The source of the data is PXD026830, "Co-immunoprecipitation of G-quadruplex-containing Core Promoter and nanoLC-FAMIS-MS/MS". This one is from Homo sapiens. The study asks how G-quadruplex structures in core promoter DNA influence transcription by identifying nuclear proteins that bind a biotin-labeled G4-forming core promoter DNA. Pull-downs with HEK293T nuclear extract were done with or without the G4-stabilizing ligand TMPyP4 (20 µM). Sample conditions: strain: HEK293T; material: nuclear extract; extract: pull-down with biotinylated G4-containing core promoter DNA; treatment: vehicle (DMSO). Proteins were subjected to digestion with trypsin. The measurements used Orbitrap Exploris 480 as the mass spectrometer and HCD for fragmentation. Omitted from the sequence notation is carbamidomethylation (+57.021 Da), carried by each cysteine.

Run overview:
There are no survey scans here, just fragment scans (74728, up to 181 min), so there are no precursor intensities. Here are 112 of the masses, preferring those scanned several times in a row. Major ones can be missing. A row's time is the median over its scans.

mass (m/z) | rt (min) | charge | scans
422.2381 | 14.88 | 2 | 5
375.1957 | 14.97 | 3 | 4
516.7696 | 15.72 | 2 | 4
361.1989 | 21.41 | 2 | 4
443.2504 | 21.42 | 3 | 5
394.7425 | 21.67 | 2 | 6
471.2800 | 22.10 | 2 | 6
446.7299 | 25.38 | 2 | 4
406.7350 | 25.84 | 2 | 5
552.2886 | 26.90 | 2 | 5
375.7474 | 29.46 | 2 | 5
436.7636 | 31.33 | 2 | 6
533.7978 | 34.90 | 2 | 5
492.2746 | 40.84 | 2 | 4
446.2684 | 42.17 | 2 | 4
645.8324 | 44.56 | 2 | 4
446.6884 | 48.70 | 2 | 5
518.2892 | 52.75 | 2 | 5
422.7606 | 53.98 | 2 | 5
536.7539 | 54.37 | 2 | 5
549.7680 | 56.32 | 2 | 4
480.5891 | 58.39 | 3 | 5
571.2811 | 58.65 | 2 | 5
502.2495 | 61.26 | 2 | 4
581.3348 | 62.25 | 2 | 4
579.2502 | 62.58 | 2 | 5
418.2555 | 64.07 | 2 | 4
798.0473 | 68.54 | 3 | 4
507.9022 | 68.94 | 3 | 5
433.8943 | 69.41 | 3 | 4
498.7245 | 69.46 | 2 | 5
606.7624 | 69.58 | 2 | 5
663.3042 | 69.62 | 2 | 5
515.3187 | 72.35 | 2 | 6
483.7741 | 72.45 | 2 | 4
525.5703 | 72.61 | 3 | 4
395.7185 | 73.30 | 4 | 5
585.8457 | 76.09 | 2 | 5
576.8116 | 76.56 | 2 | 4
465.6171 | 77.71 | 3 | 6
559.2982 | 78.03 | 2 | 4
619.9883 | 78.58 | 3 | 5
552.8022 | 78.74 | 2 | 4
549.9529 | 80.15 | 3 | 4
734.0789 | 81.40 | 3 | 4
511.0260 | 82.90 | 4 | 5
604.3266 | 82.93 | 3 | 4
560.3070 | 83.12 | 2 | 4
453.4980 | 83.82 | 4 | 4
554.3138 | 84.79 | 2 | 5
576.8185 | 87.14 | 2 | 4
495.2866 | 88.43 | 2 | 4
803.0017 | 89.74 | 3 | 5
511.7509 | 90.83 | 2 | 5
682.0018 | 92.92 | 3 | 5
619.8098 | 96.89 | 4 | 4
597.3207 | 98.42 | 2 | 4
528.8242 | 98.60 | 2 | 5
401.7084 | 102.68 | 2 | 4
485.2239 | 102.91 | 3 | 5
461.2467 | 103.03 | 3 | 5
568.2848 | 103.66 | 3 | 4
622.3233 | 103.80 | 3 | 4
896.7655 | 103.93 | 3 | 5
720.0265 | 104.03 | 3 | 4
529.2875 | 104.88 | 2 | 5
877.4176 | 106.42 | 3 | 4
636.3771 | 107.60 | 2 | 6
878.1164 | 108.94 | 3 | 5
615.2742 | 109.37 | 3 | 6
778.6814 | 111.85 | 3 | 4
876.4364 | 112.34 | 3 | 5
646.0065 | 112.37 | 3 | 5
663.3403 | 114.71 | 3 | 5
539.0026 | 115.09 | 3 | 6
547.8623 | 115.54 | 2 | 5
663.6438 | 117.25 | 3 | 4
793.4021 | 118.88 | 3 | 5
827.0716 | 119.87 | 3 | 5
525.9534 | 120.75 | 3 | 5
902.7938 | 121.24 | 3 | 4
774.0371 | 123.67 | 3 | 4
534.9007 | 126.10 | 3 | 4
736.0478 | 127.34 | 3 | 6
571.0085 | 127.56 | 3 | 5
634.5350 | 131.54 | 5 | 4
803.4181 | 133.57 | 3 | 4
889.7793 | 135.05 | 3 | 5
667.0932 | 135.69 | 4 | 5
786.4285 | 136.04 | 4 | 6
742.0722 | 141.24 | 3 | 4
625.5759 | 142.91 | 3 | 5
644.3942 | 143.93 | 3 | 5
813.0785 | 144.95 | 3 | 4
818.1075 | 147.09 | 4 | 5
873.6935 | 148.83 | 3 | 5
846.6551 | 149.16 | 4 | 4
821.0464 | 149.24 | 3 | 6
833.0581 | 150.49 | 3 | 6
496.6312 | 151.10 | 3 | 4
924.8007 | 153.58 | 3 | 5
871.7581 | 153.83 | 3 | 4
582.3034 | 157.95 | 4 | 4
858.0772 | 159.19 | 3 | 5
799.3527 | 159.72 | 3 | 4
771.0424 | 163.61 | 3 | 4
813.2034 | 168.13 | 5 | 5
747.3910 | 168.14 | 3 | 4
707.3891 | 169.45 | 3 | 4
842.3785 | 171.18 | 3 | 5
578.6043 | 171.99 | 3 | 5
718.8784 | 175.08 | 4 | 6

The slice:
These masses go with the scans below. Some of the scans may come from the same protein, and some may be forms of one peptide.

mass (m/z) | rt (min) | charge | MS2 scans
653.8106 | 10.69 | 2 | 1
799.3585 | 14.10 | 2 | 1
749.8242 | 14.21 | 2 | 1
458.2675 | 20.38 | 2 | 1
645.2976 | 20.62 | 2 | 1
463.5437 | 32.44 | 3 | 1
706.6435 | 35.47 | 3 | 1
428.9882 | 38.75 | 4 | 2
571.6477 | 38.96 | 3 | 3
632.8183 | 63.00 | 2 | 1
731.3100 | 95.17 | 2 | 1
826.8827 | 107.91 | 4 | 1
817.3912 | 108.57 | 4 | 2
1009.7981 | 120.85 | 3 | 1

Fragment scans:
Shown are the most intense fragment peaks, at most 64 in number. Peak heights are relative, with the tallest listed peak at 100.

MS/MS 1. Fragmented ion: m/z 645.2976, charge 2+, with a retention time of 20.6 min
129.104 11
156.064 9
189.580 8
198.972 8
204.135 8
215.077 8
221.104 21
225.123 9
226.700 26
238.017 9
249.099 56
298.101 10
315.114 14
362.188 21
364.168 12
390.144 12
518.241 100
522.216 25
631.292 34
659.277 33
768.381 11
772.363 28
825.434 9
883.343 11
Candidate: (pyro)-QHICHIPGCGK, 99%
Peak labels: y1-H2O+ (129.104), y2+ (204.135), a2+ (221.104), b2+ (249.099), int(CH) (298.101), int(PGC) (315.114), b3+ (362.188), y3+ (364.168), y5+ (518.241), b4+ (522.216), b5+ (659.277), y7+ (768.381), b6+ (772.363)

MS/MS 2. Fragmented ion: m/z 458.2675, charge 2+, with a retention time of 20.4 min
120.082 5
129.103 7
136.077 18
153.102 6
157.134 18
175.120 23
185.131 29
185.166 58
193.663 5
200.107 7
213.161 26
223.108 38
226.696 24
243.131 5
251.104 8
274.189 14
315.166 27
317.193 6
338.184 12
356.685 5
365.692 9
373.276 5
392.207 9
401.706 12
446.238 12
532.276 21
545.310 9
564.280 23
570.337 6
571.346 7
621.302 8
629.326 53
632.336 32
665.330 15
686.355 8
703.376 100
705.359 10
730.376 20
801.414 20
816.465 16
Candidate: VLASVEAAR, 99%
Peak labels: y1+ (175.120), a2+ (185.166), b2+ (213.161), y3+ (317.193), y4+ (446.238), y5+ (545.310), y6+ (632.336), y7-NH3+ (686.355), y7+ (703.376), y8+ (816.465)

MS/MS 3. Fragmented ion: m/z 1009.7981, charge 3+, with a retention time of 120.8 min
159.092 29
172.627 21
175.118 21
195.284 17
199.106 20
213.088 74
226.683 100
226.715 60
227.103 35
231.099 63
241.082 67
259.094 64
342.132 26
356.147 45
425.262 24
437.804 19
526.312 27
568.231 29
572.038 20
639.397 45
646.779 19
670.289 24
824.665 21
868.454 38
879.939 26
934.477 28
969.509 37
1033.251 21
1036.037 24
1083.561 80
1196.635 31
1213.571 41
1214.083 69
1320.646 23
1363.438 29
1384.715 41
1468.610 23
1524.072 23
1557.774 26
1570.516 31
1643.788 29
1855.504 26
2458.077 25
Candidate: EEEPDPEEWQLSGDSTLNTNDLTHLR with an M+2 precursor, 90%
Peak labels: Imm-W (159.092), y1+ (175.118), int(EP-CO) (199.106), int(PD) (213.088), int(EP) (227.103), a2+ (231.099), b2-H2O+ (241.082), b2+ (259.094), int(EPD) (342.132), int(EEP) (356.147), y3+ (425.262), y4+ (526.312), y5+ (639.397), y7+ (868.454), y17-NH3++ (934.477), y8+ (969.509), y9+ (1083.561), y10+ (1196.635), y21++ (1213.571), y21++ isotope (1214.083), y12+ (1384.715), y15+ (1643.788)

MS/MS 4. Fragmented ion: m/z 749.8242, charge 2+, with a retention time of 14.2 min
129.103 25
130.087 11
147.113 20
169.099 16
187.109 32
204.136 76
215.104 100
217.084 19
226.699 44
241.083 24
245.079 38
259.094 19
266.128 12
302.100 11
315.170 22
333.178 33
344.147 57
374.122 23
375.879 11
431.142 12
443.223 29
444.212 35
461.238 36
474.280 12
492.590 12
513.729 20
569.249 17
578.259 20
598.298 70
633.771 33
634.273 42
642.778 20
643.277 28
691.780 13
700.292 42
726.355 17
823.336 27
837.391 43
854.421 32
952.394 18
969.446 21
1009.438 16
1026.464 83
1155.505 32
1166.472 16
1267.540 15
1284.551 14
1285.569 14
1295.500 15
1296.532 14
Candidate: VDEEGDQQHQEGK, 99%
Peak labels: y1-H2O+ (129.103), y1-NH3+ (130.087), y1+ (147.113), a2+ (187.109), y2+ (204.136), b2+ (215.104), int(DE-CO) (217.084), int(EE-H2O) (241.083), int(DE) (245.079), int(EE) (259.094), int(QH) (266.128), int(EGD) (302.100), y3-H2O+ (315.170), y3+ (333.178), b3+ (344.147), int(DEE) (374.122), int(DEEG) (431.142), y4-H2O+ (443.223), y4-NH3+ (444.212), y4+ (461.238), y10-H2O++ (569.249), y10++ (578.259), y5+ (598.298), y11-H2O++ (633.771), y11-H2O++ isotope (634.273), y11++ (642.778), y11++ isotope (643.277), y12-NH3++ (691.780), y12++ (700.292), y6+ (726.355), y7-NH3+ (837.391), y7+ (854.421), y8+ (969.446), y9-NH3+ (1009.438), y9+ (1026.464), y10+ (1155.505), b10+ (1166.472), y11+ (1284.551)

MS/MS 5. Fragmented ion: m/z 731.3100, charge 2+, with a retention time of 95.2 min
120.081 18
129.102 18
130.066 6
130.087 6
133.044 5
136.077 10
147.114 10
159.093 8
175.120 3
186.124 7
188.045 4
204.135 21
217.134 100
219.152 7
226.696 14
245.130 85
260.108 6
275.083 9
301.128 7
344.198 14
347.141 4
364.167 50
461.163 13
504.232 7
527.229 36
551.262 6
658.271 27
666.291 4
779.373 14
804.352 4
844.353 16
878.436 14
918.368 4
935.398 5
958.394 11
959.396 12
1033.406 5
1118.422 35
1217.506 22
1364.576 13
Candidate: PFVCNWMYCGK, 99%
Peak labels: Imm-F (120.081), y1-H2O+ (129.102), y1-NH3+ (130.087), Imm-C(cam) (133.044), Imm-Y (136.077), y1+ (147.114), Imm-W (159.093), y2-H2O+ (186.124), y2+ (204.135), a2+ (217.134), b2+ (245.130), int(VC) (260.108), int(CN) (275.083), int(NW) (301.128), b3+ (344.198), y3-NH3+ (347.141), y3+ (364.167), int(CNW) (461.163), b4+ (504.232), y4+ (527.229), y5+ (658.271), b6+ (804.352), y6+ (844.353), b7-NH3+ (918.368), b7+ (935.398), y7+ (958.394), y7+ isotope (959.396), y8+ (1118.422), y9+ (1217.506), y10+ (1364.576)

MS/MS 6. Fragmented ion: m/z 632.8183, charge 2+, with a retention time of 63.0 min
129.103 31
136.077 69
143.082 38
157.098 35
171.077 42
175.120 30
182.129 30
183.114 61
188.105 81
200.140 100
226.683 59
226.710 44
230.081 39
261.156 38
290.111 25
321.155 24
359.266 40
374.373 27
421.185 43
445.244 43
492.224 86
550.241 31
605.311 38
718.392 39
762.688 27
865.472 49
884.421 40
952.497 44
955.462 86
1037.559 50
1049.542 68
Candidate: NTPSFLIACNK, 99%
Peak labels: y1-H2O+ (129.103), a2+ (188.105), y2+ (261.156), y3+ (421.185), int(PSFL) (445.244), y4+ (492.224), y5+ (605.311), y6+ (718.392), y7+ (865.472), y8+ (952.497), y9+ (1049.542)

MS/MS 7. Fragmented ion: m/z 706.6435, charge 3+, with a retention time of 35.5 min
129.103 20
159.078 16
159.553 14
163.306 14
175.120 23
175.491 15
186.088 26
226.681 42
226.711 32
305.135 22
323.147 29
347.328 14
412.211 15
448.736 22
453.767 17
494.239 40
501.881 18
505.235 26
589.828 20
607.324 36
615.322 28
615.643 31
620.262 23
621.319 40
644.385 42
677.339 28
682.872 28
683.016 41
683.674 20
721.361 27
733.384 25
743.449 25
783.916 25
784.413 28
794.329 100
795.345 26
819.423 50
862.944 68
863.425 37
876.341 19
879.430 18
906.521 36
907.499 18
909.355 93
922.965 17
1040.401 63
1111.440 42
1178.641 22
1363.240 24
Candidate: ADGHLINTGQAMDSSDNSER, 99%
Peak labels: a2+ (159.078), y1+ (175.120), b5+ (494.239), y4+ (505.235), b6+ (607.324), y5+ (620.262), b7+ (721.361), y7+ (794.329), b9+ (879.430), y8+ (909.355), y9+ (1040.401), y10+ (1111.440)

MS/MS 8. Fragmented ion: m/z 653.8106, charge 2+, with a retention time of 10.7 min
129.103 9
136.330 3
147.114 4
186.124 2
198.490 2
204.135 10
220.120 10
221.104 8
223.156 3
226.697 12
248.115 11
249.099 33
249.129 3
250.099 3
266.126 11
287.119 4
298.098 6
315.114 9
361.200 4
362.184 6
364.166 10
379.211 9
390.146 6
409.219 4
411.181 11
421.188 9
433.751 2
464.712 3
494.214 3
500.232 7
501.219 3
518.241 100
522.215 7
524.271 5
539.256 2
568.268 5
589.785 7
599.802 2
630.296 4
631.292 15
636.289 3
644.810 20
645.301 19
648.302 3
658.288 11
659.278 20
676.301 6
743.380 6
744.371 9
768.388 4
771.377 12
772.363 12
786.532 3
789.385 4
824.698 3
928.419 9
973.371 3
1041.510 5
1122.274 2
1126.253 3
Compared with scan 1, this peptide measures about 17.03 Da heavier. Shared peaks include that scan's y2+, y3+, y5+ and y7+. Shifted by that mass: scan 1's b2+ to 266.126, b3+ to 379.211, b5+ to 676.301, b6+ to 789.385.
Candidate: QHICHIPGCGK, 99%
Peak labels: y1-H2O+ (129.103), y1+ (147.114), y2-H2O+ (186.124), y2+ (204.135), b2-H2O+ (248.115), b2-NH3+ (249.099), b2+ (266.126), int(CH) (298.098), int(PGC) (315.114), b3-H2O+ (361.200), b3-NH3+ (362.184), y3+ (364.166), b3+ (379.211), int(HIC) (411.181), y4+ (421.188), y8++ (464.712), y5-NH3+ (501.219), y5+ (518.241), b4-NH3+ (522.215), int(ICHI) (524.271), y10++ (589.785), precursor-H2O++ (644.810), precursor-NH3++ (645.301), b5-H2O+ (658.288), b5-NH3+ (659.278), b5+ (676.301), y7+ (768.388), b6-H2O+ (771.377), b6-NH3+ (772.363), b6+ (789.385), y8+ (928.419), y9+ (1041.510)

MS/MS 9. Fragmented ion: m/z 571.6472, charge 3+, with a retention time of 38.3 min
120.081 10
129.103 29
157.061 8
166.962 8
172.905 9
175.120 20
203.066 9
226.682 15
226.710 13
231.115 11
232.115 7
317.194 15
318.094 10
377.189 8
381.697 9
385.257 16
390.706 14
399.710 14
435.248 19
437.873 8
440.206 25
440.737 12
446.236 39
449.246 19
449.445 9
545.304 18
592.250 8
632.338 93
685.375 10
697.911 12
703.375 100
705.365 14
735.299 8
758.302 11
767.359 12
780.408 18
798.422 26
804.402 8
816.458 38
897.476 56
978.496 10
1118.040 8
Compared with scan 2, this peptide measures about 797.40 Da heavier. Shared peaks include that scan's y1+, y3+, y4+, y5+, y6+, y7+ and y8+.
Candidate: KGIHSSSTVLASVEAAR, 99%
Peak labels: y1+ (175.120), y3+ (317.194), b8-H2O++ (390.706), b8++ (399.710), y4+ (446.236), b9++ (449.246), y5+ (545.304), y6+ (632.338), y7+ (703.375), b8-H2O+ (780.408), y8+ (816.458), b9+ (897.476)

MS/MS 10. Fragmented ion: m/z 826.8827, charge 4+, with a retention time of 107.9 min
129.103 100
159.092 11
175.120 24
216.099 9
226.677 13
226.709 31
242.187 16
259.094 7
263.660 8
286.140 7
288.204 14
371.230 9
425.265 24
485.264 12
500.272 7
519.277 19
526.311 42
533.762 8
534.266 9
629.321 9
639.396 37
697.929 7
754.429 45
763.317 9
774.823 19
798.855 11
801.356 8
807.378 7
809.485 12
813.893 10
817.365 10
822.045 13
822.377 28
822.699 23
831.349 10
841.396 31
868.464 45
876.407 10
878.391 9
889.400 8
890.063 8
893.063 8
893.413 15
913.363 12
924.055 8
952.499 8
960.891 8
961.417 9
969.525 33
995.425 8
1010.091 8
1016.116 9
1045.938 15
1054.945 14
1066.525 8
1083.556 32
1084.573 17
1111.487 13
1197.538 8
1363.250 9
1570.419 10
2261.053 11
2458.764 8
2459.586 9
Candidate: IKEEEPDPEEWQLSGDSTLNTNDLTHLR plus a potassium ion in place of a proton (+37.956 Da), site not determined, 90%
Peak labels: Imm-W (159.092), y1+ (175.120), int(NT) (216.099), b2+ (242.187), int(EE) (259.094), y4++ (263.660), y2+ (288.204), b3+ (371.230), y3+ (425.265), y8++ (485.264), b4+ (500.272), y4+ (526.311), y9-NH3++ (533.762), y9-NH3++ isotope (534.266), b5+ (629.321), y5+ (639.396), y6+ (754.429), b12++ (774.823), y15-NH3++ (813.893), y21+++ (822.045), precursor-H2O++++ (822.377), b13++ (831.349), b7+ (841.396), y7+ (868.464), y8-NH3+ (952.499), b16++ (960.891), y8+ (969.525), b17-H2O++ (995.425), b18-H2O++ (1045.938), b18++ (1054.945), y9-NH3+ (1066.525), y9+ (1083.556), b19++ (1111.487)

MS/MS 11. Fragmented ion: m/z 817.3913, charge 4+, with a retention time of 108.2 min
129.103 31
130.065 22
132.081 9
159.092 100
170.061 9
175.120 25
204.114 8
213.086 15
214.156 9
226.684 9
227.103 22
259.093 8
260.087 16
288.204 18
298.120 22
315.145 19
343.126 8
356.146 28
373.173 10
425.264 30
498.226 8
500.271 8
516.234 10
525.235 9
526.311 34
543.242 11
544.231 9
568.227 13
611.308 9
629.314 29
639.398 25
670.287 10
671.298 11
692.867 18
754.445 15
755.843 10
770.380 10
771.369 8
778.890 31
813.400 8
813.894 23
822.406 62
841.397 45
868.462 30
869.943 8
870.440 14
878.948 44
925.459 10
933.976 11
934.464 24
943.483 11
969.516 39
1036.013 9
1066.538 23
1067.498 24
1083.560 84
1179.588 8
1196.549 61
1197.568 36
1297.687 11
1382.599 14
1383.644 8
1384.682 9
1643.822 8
Compared with scan 10, the neutral mass is about 37.97 Da lighter. The peaks in common include scan 10's y1+, y2+, y3+, y4+, y5+, y7+, y8+ and y9+. Moved by the same mass, divided by the ion's charge: scan 10's b12++ to 755.843.
Candidate: IKEEEPDPEEWQLSGDSTLNTNDLTHLR, 99%
Peak labels: Imm-W (159.092), y1+ (175.120), int(PD) (213.086), int(EP) (227.103), int(EE) (259.093), int(SGD) (260.087), y2+ (288.204), int(WQ) (315.145), int(EEP) (356.146), int(LSGD) (373.173), y3+ (425.264), b4+ (500.271), int(KEEE) (516.234), y4+ (526.311), int(PDPEE) (568.227), b5-H2O+ (611.308), b5+ (629.314), y5+ (639.398), int(PEEWQ) (670.287), y12++ (692.867), b12++ (755.843), y14-NH3++ (770.380), y14++ (778.890), y15-H2O++ (813.400), y15-NH3++ (813.894), y15++ (822.406), b7+ (841.397), y7+ (868.462), y16-H2O++ (869.943), y16-NH3++ (870.440), y16++ (878.948), y17-H2O++ (933.976), y17-NH3++ (934.464), y8+ (969.516), y18++ (1036.013), y9-NH3+ (1066.538), b9+ (1067.498), y9+ (1083.560), b10+ (1196.549), y11+ (1297.687), b11+ (1382.599), y15+ (1643.822)

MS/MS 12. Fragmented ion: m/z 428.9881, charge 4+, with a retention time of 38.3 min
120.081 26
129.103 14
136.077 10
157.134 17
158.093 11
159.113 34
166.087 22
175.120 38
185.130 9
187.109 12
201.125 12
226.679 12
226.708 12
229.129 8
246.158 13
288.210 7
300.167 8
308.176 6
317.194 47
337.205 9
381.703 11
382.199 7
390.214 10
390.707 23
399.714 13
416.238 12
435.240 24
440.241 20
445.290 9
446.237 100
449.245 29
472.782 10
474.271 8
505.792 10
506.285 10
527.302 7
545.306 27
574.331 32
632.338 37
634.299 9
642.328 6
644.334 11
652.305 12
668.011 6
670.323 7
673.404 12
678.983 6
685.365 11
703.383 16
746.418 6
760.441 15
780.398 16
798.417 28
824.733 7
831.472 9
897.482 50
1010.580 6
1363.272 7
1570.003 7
The same neutral mass as scan 9, at another charge and at about the same time. The peaks in common include that scan's b9+, b9++, y1+, y3+, y4+, y5+, y6+ and y7+.
Candidate: KGIHSSSTVLASVEAAR, 99%
Peak labels: int(LA-CO) (157.134), y1-NH3+ (158.093), int(SV-CO) (159.113), y1+ (175.120), int(LA) (185.130), int(SV) (187.109), int(TV) (201.125), y2-NH3+ (229.129), y2+ (246.158), y3-NH3+ (300.167), int(GIH) (308.176), y3+ (317.194), b12+++ (390.214), b8-H2O++ (390.707), b8++ (399.714), b9-H2O++ (440.241), y4+ (446.237), b9++ (449.245), b10++ (505.792), y5-H2O+ (527.302), y5+ (545.306), y6+ (632.338), y7-H2O+ (685.365), y7+ (703.383), b8-H2O+ (780.398), b8+ (798.417), b9+ (897.482), b10+ (1010.580)

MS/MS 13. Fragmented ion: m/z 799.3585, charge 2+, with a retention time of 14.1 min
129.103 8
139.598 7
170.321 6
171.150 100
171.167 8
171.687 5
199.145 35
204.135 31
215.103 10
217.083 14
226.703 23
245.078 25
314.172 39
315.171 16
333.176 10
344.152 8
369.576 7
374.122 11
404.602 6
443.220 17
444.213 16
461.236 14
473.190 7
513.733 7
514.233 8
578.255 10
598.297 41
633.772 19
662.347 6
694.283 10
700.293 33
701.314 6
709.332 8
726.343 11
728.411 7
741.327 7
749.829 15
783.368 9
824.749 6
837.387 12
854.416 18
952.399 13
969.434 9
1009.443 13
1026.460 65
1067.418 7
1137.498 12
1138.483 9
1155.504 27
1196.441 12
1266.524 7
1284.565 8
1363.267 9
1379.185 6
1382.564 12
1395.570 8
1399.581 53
Against scan 4, the neutral mass is about 99.07 Da heavier. Recurring here: that scan's y6+, y7+, y8+, y9+, y10+, y10++, y11+ and y12++. Moved by the same mass: scan 4's b2+ to 314.172 (b3+ here), b3+ to 443.220 (b4+ here).
Candidate: VVDEEGDQQHQEGK, 99%
Peak labels: y1-H2O+ (129.103), a2+ (171.150), b2+ (199.145), y2+ (204.135), int(VD) (215.103), int(DE-CO) (217.083), int(DE) (245.078), b3+ (314.172), y3-H2O+ (315.171), y3+ (333.176), int(DEE) (374.122), b4+ (443.220), y4-NH3+ (444.213), y4+ (461.236), int(VDEE) (473.190), y9++ (513.733), y9++ isotope (514.233), y10++ (578.255), y5+ (598.297), y11-H2O++ (633.772), y12++ (700.293), y6-NH3+ (709.332), y6+ (726.343), y13++ (749.829), y7-NH3+ (837.387), y7+ (854.416), y8-NH3+ (952.399), y8+ (969.434), y9-NH3+ (1009.443), y9+ (1026.460), b10+ (1137.498), y10-NH3+ (1138.483), y10+ (1155.504), y11-H2O+ (1266.524), y11+ (1284.565), y12-NH3+ (1382.564), y12+ (1399.581)

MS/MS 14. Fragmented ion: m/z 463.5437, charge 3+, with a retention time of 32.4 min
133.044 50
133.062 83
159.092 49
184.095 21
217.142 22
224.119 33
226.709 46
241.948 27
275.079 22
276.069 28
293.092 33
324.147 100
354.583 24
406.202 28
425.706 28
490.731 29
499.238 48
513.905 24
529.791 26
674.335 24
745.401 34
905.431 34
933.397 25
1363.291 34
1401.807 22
Candidate: WHSGERPFVCN, 99%
Peak labels: Imm-C(cam) (133.044), y1+ (133.062), Imm-W (159.092), y2-NH3+ (276.069), y2+ (293.092), b2+ (324.147), b7++ (425.706), b8-NH3++ (490.731), b8++ (499.238)

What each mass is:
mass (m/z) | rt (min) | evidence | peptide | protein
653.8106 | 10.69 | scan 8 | QHICHIPGCGK | SP3
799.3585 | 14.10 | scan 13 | VVDEEGDQQHQEGK | SP3
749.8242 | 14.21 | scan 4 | VDEEGDQQHQEGK | SP3
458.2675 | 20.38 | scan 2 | VLASVEAAR | SP3
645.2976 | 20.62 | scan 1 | (pyro)-QHICHIPGCGK | SP3
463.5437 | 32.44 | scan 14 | WHSGERPFVCN | SP3
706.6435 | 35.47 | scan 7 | ADGHLINTGQAMDSSDNSER | SP3
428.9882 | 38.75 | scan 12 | KGIHSSSTVLASVEAAR | SP3
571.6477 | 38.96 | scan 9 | KGIHSSSTVLASVEAAR | SP3
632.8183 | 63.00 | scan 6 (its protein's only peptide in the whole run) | NTPSFLIACNK | SRPRB (rests on one peptide)
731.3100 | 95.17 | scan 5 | PFVCNWMYCGK | SP3
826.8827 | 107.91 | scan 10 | IKEEEPDPEEWQLSGDSTLNTNDLTHLR, carrying a potassium ion in place of a proton (+37.956 Da) at an undetermined site | SP3
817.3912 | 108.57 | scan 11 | IKEEEPDPEEWQLSGDSTLNTNDLTHLR | SP3
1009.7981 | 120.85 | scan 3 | EEEPDPEEWQLSGDSTLNTNDLTHLR with an M+2 precursor | SP3

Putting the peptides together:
- Scans 1, 2, 3, 4, 5, 7, 8, 9, 10, 11, 12, 13 and 14: 10 peptides of Transcription factor Sp3 (SP3, Q02447). These scans cover residues 292-311, 550-577, 580-593, 620-630, 644-660 and 707-723 of its 781 residues.